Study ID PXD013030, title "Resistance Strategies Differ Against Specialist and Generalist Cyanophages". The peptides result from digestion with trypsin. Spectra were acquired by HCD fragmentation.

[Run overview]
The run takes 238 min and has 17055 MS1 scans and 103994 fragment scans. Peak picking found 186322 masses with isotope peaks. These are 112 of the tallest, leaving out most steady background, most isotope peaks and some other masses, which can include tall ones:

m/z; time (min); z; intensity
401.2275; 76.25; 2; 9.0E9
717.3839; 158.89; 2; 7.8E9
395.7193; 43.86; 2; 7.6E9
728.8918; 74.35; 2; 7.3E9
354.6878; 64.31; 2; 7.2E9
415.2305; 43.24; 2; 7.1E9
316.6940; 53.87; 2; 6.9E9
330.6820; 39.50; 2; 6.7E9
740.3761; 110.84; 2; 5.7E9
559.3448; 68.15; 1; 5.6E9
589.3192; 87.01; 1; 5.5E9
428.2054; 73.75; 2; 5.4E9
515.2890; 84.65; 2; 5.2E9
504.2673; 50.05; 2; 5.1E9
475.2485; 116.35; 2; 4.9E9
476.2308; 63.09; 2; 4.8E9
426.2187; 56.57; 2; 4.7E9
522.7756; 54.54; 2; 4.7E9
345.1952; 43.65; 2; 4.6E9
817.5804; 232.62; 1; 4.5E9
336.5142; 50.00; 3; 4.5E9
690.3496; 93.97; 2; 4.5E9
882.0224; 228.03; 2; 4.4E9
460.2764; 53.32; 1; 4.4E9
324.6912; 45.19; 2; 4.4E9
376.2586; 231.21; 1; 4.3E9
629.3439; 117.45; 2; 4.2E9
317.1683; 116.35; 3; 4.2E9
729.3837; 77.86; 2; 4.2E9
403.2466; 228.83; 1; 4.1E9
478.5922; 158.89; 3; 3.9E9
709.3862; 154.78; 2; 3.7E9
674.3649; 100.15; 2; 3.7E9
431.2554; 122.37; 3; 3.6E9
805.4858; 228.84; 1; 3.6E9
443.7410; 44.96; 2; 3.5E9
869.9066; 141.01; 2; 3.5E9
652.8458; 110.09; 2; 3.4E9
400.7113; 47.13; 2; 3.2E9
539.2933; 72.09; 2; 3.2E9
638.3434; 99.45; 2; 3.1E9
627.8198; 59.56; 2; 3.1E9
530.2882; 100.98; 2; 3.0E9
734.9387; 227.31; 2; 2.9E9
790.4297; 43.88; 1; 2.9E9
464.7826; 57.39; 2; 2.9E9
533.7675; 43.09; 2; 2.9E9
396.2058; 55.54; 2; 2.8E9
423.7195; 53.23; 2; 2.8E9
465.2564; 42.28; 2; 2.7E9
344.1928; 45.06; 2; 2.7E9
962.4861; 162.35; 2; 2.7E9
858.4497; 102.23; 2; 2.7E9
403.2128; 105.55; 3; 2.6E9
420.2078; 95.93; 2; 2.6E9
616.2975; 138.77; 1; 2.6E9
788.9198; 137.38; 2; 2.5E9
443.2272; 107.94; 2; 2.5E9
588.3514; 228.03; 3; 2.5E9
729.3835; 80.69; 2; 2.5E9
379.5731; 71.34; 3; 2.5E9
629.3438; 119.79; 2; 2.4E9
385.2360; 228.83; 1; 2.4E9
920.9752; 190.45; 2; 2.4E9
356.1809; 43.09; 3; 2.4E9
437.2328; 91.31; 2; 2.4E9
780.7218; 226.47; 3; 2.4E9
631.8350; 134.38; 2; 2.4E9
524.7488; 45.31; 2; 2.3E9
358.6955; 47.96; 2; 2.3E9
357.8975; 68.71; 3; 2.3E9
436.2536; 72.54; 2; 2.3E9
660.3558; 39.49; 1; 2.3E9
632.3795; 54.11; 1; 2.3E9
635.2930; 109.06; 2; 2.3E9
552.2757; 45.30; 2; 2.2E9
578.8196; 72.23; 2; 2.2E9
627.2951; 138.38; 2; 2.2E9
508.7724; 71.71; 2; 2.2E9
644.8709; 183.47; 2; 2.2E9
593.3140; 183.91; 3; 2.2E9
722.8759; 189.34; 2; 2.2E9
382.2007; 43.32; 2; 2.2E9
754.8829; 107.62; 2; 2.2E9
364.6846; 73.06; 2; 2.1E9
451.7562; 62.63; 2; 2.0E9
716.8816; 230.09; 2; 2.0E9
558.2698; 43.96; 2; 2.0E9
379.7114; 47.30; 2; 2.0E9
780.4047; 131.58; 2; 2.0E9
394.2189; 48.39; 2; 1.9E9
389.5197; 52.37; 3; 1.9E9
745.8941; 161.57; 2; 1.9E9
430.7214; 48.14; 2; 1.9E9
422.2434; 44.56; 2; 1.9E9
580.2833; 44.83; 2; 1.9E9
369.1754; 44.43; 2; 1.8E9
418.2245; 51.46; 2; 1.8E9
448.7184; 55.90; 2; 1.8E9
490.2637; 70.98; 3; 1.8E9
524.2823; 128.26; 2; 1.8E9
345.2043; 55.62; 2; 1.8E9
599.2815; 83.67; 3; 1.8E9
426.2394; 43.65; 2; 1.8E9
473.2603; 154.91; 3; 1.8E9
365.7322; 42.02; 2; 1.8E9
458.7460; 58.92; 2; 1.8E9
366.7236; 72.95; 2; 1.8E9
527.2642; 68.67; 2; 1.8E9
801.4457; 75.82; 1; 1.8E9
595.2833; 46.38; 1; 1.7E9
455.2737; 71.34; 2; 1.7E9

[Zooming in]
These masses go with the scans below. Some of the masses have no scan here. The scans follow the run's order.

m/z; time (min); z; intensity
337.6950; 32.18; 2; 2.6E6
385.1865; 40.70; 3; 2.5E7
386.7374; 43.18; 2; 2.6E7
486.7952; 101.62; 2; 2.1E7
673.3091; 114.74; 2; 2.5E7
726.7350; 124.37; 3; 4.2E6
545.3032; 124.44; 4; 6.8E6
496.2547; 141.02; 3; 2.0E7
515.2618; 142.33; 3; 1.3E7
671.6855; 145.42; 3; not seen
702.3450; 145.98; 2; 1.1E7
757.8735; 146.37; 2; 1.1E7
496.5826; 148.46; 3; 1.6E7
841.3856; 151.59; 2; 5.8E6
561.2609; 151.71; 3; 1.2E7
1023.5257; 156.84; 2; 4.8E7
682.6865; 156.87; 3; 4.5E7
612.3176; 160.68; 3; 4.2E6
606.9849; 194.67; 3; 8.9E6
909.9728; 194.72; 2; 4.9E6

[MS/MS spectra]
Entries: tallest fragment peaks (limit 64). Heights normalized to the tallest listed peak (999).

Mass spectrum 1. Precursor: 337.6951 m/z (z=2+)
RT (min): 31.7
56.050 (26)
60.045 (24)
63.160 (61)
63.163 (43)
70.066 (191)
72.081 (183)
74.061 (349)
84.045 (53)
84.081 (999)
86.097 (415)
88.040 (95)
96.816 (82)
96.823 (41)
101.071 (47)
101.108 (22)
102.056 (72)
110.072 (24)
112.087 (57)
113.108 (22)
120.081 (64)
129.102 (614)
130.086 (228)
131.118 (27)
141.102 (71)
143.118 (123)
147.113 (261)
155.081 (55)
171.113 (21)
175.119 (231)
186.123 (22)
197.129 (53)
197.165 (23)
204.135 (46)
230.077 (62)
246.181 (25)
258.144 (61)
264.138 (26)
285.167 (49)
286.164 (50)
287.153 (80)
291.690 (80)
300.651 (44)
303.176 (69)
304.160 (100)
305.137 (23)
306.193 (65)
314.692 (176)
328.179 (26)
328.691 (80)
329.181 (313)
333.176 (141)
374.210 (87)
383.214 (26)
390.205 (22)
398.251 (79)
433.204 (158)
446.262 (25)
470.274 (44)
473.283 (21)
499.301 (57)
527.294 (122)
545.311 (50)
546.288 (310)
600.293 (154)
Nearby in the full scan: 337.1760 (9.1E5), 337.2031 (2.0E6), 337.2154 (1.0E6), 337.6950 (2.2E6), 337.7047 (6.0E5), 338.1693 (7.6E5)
Likeliest peptide: KGVADGK
Match probability: 55%
Interpreted peaks:
72.081  imm V
84.081  imm K-NH3
88.040  imm D
101.108  a1
129.102  y1-H2O
130.086  y1-NH3
147.113  y1
186.123  b2
204.135  y2
328.691  precursor-H2O++
329.181  precursor-NH3++
390.205  y4
546.288  y6

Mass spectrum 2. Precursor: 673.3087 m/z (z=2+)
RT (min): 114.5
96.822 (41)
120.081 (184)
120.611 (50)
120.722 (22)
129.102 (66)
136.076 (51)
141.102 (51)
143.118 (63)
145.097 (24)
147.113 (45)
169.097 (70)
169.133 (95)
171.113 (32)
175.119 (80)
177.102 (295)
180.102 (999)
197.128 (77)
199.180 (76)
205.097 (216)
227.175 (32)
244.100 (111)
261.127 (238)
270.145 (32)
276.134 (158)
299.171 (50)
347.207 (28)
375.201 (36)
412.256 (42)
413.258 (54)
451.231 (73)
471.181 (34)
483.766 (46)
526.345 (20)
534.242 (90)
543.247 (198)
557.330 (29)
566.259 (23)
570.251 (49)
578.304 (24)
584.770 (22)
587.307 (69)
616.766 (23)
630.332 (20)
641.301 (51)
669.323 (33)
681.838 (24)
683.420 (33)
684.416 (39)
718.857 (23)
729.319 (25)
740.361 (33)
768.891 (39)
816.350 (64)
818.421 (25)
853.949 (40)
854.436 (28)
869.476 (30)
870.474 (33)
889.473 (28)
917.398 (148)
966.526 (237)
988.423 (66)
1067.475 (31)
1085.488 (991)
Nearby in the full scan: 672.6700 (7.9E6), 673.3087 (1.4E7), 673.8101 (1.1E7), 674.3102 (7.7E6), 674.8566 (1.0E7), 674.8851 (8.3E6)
Likeliest peptide: LM[Oxidation]PATSYDFER
Match probability: 99%
Interpreted peaks:
120.081  imm F
136.076  imm Y
175.119  y1
197.128  b2-CH4SO
261.127  b2
270.145  int. PAT
451.231  y3
534.242  y9-H2O++
543.247  y9++
566.259  y4
584.770  y10-CH4SO++
616.766  y10++
729.319  y5
816.350  y6
917.398  y7
1067.475  y9-H2O
1085.488  y9

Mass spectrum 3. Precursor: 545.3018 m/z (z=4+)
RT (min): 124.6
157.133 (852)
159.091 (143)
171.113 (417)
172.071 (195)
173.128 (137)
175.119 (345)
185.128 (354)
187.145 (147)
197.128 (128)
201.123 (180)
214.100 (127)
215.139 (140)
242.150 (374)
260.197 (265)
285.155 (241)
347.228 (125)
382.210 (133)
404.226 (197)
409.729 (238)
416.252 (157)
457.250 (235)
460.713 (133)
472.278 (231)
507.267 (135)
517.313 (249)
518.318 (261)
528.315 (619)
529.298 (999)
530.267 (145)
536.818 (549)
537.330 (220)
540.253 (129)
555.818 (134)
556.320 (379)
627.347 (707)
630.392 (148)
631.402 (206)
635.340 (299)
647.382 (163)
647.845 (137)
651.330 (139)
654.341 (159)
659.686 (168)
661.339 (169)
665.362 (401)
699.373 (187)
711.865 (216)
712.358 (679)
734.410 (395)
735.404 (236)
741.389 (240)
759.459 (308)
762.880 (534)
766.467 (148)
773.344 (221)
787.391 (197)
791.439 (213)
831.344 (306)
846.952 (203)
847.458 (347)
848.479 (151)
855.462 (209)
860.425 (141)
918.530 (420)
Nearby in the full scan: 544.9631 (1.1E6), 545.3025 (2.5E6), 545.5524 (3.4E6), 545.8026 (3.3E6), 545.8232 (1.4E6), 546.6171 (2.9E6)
Likeliest peptide: ALNGIQLDKDLAGKNPNPTAK
Match probability: 90%
Interpreted peaks:
157.133  a2
185.128  b2
201.123  y2-NH3
285.155  int. LNG
416.252  y4
555.818  y11++
627.347  y6
665.362  y19+++
741.389  y7
791.439  y15++
846.952  y16-NH3++
847.458  y16-NH3++ iso1
855.462  y16++
Looks chimeric with: AVALVYPEVK/2 at m/z 544.82, with b2 171.113, b3 242.150, y4 472.278, y5 635.340, y6 734.410, y8 918.530

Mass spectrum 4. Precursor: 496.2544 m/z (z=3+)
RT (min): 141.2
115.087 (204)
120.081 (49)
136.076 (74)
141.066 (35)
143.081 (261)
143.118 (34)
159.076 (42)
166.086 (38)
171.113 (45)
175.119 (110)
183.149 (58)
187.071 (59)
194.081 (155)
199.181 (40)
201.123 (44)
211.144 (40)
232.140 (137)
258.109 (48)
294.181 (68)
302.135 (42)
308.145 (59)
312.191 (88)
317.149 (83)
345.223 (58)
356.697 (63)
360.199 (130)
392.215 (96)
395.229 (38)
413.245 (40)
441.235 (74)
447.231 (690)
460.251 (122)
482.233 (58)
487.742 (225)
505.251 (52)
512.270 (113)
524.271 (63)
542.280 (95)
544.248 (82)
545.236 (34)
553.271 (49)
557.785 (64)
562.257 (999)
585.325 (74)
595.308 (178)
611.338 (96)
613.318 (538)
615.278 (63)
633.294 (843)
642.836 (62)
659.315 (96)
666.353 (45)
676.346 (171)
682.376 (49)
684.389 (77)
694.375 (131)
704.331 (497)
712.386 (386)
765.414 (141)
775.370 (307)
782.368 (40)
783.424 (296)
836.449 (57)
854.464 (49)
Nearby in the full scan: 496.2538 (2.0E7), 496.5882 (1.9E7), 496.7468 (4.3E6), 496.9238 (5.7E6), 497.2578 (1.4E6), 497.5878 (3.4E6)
Likeliest peptide: TPLTEAVAAADSQGR
Match probability: 98%
Interpreted peaks:
115.087  int. AA-CO
143.081  int. AA
159.076  int. AD-CO
171.113  a2
175.119  y1
183.149  int. PL-CO
187.071  int. AD
211.144  int. PL
232.140  y2
258.109  int. AAD
294.181  b3-H2O
302.135  int. TEA
308.145  y6-H2O++
312.191  b3
317.149  y6++
360.199  y3
395.229  b4-H2O
441.235  int. PLTE
447.231  y4
512.270  int. PLTEA
524.271  b5-H2O
542.280  b5
544.248  y5-H2O
545.236  y5-NH3
562.257  y5
585.325  a6
595.308  b6-H2O
611.338  int. PLTEAV
613.318  b6
615.278  y6-H2O
633.294  y6
684.389  a7
694.375  b7-H2O
704.331  y7
712.386  b7
765.414  b8-H2O
775.370  y8
783.424  b8
836.449  b9-H2O
854.464  b9

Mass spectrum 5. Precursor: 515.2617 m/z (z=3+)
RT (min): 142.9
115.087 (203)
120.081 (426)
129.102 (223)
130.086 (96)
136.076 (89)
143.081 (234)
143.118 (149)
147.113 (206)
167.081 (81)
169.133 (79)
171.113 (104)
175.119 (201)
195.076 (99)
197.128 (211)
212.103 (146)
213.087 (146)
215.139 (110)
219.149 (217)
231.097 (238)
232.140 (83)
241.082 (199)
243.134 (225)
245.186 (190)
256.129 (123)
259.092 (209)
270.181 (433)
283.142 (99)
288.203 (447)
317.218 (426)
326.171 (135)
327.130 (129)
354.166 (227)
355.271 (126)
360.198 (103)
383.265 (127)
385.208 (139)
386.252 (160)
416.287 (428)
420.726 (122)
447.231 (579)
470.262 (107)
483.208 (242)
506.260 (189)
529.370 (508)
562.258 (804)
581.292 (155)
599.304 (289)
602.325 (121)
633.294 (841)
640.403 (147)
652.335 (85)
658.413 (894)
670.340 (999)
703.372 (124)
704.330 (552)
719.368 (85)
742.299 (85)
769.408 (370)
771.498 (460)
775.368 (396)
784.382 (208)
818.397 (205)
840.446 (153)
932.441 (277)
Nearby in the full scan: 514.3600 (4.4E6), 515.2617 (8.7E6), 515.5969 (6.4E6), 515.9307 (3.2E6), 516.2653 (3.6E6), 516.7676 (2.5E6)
Likeliest peptide: [Carbamidomethyl]-TPLTEAVAAADSQGR
Match probability: 40%
Interpreted peaks:
175.119  y1
232.140  y2
256.129  b2
360.198  y3
447.231  y4
470.262  b4
562.258  y5
581.292  b5-H2O
599.304  b5
633.294  y6
652.335  b6-H2O
670.340  b6
704.330  y7
769.408  b7
775.368  y8
840.446  b8

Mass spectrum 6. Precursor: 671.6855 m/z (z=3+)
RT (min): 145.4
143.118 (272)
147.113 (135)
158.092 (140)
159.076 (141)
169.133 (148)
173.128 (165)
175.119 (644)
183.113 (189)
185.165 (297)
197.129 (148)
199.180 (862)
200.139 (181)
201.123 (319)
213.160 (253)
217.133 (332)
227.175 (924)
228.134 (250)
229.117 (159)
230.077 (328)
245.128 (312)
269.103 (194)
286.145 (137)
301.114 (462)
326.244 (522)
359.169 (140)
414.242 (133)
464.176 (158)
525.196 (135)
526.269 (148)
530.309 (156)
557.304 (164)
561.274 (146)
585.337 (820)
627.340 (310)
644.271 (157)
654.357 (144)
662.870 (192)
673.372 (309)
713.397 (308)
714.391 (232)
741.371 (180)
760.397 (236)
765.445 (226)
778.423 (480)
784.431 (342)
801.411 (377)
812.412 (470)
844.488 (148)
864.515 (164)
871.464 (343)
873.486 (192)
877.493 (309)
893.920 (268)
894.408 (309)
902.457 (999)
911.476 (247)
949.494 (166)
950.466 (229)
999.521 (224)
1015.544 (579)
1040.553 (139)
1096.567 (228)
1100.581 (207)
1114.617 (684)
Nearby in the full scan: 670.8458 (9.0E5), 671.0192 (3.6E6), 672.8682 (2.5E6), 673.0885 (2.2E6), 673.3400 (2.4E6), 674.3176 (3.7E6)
Likeliest peptide: MHPYVLAVTGASAQPLAER picked at isotope +2
Match probability: 99%
Interpreted peaks:
158.092  y1-NH3
175.119  y1
269.103  b2
526.269  b10-H2O++
585.337  y5
627.340  y18+++
713.397  y6
741.371  b6
784.431  y7
812.412  b7
871.464  y8
911.476  b8
999.521  y10
1100.581  y11

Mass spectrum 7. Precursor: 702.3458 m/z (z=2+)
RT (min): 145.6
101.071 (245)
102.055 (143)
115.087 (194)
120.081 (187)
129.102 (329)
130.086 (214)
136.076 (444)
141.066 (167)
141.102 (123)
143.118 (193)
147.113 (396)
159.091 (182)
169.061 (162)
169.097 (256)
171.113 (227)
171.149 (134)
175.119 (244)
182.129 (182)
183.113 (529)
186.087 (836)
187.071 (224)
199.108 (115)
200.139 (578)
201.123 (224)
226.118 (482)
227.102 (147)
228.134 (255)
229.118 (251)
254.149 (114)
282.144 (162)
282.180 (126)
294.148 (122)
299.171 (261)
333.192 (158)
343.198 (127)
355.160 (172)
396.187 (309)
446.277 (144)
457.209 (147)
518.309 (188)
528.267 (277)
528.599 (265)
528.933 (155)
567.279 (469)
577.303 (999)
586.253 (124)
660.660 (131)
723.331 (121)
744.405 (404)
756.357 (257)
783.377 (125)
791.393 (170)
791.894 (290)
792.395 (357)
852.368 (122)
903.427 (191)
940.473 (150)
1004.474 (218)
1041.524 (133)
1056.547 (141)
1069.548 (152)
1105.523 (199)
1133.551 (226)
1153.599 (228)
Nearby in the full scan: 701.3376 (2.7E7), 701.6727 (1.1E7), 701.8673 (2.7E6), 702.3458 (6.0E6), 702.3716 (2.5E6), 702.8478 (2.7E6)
Likeliest peptide: ANLTTFGIEYM[Oxidation]K
Match probability: 99%
Interpreted peaks:
102.055  imm E
120.081  imm F
129.102  y1-H2O
130.086  y1-NH3
136.076  imm Y
147.113  y1
169.061  b2-NH3
186.087  b2
282.144  b3-NH3
294.148  y2
299.171  b3
457.209  y3
586.253  y4
756.357  y6
903.427  y7
940.473  y8-CH4SO
1004.474  y8
1041.524  y9-CH4SO
1105.523  y9

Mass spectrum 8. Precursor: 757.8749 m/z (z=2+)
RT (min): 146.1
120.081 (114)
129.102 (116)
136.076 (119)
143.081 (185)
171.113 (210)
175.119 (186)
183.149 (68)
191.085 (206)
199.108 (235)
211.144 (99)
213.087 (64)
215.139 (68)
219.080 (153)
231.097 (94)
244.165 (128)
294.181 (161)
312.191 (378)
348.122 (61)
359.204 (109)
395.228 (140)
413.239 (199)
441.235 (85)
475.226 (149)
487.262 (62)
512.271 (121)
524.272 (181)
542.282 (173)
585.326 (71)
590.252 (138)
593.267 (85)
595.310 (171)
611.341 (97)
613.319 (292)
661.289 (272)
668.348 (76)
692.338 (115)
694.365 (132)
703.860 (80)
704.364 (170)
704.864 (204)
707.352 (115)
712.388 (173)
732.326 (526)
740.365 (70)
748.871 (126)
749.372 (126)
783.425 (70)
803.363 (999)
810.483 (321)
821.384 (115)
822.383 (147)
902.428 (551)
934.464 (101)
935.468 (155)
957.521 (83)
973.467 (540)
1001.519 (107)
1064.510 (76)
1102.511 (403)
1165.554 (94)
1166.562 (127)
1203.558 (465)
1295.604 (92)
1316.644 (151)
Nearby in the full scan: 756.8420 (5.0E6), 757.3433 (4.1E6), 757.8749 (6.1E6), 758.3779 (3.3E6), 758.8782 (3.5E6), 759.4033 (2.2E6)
Relative to scan 4, the neutral mass is about 27.99 Da heavier. The peaks in common include scan 4's b3, b5, b6, b7, b8 and y1. Moved by the same mass: scan 4's y4 to 475.226, y5 to 590.252, y6 to 661.289, y7 to 732.326, y8 to 803.363.
Likeliest peptide: TPLTEAVAAADS[Formyl]QGR
Match probability: 85%
Interpreted peaks:
143.081  int. AA
171.113  a2
175.119  y1
183.149  int. PL-CO
199.108  b2
211.144  int. PL
213.087  int. TE-H2O
215.139  int. LT
231.097  int. TE
294.181  b3-H2O
312.191  b3
395.228  b4-H2O
413.239  b4
441.235  int. PLTE
475.226  y4
512.271  int. PLTEA
524.272  b5-H2O
542.282  b5
585.326  a6
590.252  y5
595.310  b6-H2O
611.341  int. PLTEAV
613.319  b6
661.289  y6
707.352  y14++
712.388  b7
732.326  y7
748.871  precursor-H2O++
749.372  precursor-H2O++ iso1
783.425  b8
803.363  y8
902.428  y9
973.467  y10
1102.511  y11
1203.558  y12
1316.644  y13

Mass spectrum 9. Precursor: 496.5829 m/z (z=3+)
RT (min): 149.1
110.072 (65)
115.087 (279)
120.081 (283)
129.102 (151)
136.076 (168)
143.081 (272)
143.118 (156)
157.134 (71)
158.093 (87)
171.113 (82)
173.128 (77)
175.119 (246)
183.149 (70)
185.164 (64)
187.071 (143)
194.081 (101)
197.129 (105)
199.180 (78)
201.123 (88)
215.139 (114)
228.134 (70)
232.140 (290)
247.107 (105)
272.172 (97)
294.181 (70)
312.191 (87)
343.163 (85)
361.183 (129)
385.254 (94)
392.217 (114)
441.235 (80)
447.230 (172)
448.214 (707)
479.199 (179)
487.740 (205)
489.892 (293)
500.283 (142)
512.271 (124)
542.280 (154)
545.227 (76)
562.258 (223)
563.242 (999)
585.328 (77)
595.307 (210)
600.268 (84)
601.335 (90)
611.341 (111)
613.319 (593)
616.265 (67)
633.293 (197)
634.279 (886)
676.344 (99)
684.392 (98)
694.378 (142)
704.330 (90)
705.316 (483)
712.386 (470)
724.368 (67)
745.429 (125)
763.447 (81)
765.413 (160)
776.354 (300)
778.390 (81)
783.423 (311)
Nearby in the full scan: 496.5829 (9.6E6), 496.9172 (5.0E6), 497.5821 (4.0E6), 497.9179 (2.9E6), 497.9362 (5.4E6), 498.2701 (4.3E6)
Relative to scan 4, the neutral mass is about 0.99 Da heavier. The peaks in common include that scan's b3, b5, b6, b7, b8, y1 and y2. Moved by the same mass: that scan's y3 to 361.183, y4 to 448.214, y5 to 563.242, y6 to 634.279, y7 to 705.316.
Likeliest peptide: TPLTEAVAAADSQ[Deamidated]GR
Match probability: 98%
Interpreted peaks:
115.087  int. AA-CO
143.081  int. AA
158.093  y1-NH3
171.113  a2
175.119  y1
187.071  int. AD
197.129  int. LT-H2O
215.139  int. LT
232.140  y2
294.181  b3-H2O
312.191  b3
361.183  y3
441.235  int. PLTE
448.214  y4
512.271  int. PLTEA
542.280  b5
545.227  y5-H2O
563.242  y5
585.328  a6
595.307  b6-H2O
611.341  int. PLTEAV
613.319  b6
616.265  y6-H2O
634.279  y6
684.392  a7
694.378  b7-H2O
705.316  y7
712.386  b7
765.413  b8-H2O
776.354  y8
783.423  b8

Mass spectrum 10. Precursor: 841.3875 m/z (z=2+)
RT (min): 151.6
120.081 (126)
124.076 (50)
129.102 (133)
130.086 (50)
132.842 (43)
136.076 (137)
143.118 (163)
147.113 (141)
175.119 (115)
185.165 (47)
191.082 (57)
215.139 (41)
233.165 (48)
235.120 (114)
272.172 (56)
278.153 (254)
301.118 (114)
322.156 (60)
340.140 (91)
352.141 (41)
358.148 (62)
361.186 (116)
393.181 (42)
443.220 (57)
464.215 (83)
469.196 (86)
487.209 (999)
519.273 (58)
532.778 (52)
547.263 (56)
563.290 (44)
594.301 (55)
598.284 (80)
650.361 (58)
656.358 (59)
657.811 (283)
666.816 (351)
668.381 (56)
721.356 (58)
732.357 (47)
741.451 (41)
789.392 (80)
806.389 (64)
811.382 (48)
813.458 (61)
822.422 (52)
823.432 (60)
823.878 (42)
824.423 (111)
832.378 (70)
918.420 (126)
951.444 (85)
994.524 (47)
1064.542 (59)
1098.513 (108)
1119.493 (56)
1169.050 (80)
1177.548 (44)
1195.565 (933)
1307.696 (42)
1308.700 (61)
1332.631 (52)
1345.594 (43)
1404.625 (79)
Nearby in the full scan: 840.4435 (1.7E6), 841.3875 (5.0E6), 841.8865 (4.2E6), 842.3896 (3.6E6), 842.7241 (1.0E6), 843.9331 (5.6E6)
Likeliest peptide: YWHPFTESAVADMK
Match probability: 99%
Interpreted peaks:
120.081  imm F
129.102  y1-H2O
130.086  y1-NH3
136.076  imm Y
147.113  y1
235.120  int. HP
278.153  y2
322.156  a2
361.186  y7++
393.181  y3
464.215  y4
469.196  b3-H2O
487.209  b3
563.290  y5
598.284  y11++
657.811  y12-H2O++
666.816  y12++
721.356  y7
832.378  b6
951.444  y9
1098.513  y10
1119.493  b9
1177.548  y11-H2O
1195.565  y11
1332.631  y12
1404.625  b12

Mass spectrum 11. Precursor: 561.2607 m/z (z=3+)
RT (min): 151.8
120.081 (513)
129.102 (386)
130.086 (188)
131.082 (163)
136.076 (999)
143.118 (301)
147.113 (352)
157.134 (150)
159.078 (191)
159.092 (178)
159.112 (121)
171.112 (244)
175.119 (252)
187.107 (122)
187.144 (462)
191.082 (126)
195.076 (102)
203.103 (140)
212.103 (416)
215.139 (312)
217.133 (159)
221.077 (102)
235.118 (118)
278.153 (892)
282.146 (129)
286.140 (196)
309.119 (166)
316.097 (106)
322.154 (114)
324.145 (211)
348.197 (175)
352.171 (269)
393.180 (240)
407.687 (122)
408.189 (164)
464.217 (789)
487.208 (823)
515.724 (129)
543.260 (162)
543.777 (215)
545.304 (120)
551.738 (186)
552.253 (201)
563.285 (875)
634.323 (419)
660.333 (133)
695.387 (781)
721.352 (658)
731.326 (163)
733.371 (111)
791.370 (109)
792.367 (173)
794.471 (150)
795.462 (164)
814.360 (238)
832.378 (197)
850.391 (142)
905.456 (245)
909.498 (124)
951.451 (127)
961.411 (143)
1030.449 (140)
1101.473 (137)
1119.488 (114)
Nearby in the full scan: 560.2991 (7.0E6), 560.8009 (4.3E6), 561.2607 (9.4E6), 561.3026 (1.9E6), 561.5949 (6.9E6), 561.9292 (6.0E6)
The same neutral mass as scan 10, in a different charge state and at about the same time. Recurring here: that scan's b9, y1, y2, y3, y4, y5, y7 and y9.
Likeliest peptide: YWHPFTESAVADMK
Match probability: 99%
Interpreted peaks:
120.081  imm F
129.102  y1-H2O
130.086  y1-NH3
136.076  imm Y
143.118  int. AV-CO
147.113  y1
159.092  imm W
171.112  int. AV
235.118  int. HP
278.153  y2
282.146  y5++
286.140  int. VAD
322.154  a2
324.145  int. WH
393.180  y3
407.687  b6-H2O++
464.217  y4
487.208  b3
515.724  b8-H2O++
563.285  y5
634.323  y6
721.352  y7
731.326  b5
814.360  b6-H2O
832.378  b6
850.391  y8
951.451  y9
961.411  b7
1030.449  b8-H2O
1101.473  b9-H2O
1119.488  b9

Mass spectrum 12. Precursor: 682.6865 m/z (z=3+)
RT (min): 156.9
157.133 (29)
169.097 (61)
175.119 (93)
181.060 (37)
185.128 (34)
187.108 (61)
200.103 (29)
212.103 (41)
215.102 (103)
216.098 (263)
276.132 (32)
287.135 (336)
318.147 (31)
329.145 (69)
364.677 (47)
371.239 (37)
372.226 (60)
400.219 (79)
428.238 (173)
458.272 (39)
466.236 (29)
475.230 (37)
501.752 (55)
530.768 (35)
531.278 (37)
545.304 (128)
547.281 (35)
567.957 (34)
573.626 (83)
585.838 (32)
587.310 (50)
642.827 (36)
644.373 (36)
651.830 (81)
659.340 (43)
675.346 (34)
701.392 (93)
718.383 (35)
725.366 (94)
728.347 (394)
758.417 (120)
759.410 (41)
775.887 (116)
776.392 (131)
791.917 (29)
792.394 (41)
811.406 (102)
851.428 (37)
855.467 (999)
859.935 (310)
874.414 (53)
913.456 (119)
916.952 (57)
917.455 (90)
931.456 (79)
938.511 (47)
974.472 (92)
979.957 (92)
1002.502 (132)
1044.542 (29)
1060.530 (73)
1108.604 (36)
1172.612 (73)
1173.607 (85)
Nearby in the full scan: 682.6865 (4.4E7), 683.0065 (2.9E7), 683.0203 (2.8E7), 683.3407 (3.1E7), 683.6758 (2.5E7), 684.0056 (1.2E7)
Likeliest peptide: SQAIFGAAQGLM[Oxidation]PGGVSSPVR
Match probability: 99%
Interpreted peaks:
157.133  int. AI-CO
169.097  int. VS-H2O
175.119  y1
185.128  int. AI
187.108  int. VS
200.103  int. QA
212.103  int. PGG
216.098  b2
276.132  int. FGA
287.135  b3
318.147  int. GLM[Oxidation]
371.239  y3
372.226  a4
400.219  b4
428.238  y9++
458.272  y4
501.752  y10++
545.304  y5
587.310  y18+++
644.373  y6
675.346  b7
701.392  y7
758.417  y8
855.467  y9
913.456  b10-H2O
931.456  b10
1002.502  y10
1044.542  b11
1108.604  y12-CH4SO
1172.612  y12
1173.607  y12 iso1

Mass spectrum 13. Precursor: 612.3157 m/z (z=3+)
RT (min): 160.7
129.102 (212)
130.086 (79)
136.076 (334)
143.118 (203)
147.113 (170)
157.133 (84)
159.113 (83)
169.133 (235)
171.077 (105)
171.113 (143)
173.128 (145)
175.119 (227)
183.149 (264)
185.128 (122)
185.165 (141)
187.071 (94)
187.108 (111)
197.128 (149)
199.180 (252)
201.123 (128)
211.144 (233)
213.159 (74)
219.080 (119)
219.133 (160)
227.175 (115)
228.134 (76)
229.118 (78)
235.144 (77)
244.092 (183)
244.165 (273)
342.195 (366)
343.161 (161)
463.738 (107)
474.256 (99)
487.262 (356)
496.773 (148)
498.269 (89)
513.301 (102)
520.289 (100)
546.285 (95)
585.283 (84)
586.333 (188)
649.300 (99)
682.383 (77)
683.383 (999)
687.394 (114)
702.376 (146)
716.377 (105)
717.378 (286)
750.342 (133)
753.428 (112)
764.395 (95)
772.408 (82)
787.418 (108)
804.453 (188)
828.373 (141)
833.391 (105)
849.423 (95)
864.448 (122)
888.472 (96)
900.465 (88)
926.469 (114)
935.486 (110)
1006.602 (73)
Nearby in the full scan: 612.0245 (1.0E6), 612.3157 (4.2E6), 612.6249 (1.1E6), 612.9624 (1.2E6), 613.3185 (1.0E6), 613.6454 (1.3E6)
Likeliest peptide: IGGAQAIAAM[Oxidation]AFGTESVPK
Match probability: 99%
Interpreted peaks:
129.102  y1-H2O
130.086  y1-NH3
143.118  a2
147.113  y1
171.113  b2
228.134  b3
244.165  y2
498.269  b6
682.383  b8
717.378  y7
753.428  b9
864.448  y8
900.465  b10
935.486  y9

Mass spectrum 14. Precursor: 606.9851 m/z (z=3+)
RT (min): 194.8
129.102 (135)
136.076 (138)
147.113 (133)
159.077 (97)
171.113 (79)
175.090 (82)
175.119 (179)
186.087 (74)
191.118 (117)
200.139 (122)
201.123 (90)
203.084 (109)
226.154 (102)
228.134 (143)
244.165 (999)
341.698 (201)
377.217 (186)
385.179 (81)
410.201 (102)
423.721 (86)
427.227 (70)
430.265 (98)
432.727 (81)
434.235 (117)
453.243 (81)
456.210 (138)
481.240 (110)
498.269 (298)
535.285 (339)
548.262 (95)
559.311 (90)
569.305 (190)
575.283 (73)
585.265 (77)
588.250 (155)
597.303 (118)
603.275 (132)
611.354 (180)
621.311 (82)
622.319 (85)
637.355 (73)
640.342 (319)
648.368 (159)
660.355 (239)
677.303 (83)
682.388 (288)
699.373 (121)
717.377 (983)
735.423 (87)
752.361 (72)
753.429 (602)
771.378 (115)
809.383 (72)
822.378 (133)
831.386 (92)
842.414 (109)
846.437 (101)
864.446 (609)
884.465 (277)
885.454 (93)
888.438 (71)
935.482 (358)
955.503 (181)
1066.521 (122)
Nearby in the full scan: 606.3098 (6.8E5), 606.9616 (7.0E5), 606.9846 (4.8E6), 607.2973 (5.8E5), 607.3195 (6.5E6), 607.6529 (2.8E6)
Compared with scan 13, this peptide measures about 15.99 Da lighter. The peaks in common include that scan's b6, b8, b9, y1, y2, y7, y8 and y9. Moved by the same mass: that scan's b10 to 884.465.
Likeliest peptide: IGGAQAIAAMAFGTESVPK
Match probability: 99%
Interpreted peaks:
129.102  y1-H2O
147.113  y1
159.077  int. GT
171.113  b2
175.090  int. AM-CO
186.087  int. GGA
200.139  a3
203.084  int. AM
226.154  y2-H2O
228.134  b3
244.165  y2
410.201  b5-NH3
423.721  y8-H2O++
427.227  b5
430.265  y4
432.727  y8++
481.240  b6-NH3
498.269  b6
559.311  y5
611.354  b7
660.355  y6
682.388  b8
699.373  y7-H2O
717.377  y7
753.429  b9
846.437  y8-H2O
864.446  y8
884.465  b10
935.482  y9
955.503  b11
1066.521  y10

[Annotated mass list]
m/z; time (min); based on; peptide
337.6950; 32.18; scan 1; KGVADGK (uncertain)
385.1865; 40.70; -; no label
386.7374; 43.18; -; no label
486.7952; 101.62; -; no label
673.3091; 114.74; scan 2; LM[Oxidation]PATSYDFER
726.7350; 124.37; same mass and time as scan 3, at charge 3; ALNGIQLDKDLAGKNPNPTAK
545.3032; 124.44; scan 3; ALNGIQLDKDLAGKNPNPTAK
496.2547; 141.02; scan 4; TPLTEAVAAADSQGR
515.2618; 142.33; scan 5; [Carbamidomethyl]-TPLTEAVAAADSQGR (only a guess)
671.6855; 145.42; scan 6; MHPYVLAVTGASAQPLAER picked at isotope +2
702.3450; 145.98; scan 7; ANLTTFGIEYM[Oxidation]K
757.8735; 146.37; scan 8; TPLTEAVAAADS[Formyl]QGR
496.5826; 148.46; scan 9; TPLTEAVAAADSQ[Deamidated]GR
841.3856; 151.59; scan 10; YWHPFTESAVADMK
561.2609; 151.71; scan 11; YWHPFTESAVADMK
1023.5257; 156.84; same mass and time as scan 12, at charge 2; SQAIFGAAQGLM[Oxidation]PGGVSSPVR
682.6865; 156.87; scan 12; SQAIFGAAQGLM[Oxidation]PGGVSSPVR
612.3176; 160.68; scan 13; IGGAQAIAAM[Oxidation]AFGTESVPK
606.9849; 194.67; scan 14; IGGAQAIAAMAFGTESVPK
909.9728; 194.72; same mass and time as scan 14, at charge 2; IGGAQAIAAMAFGTESVPK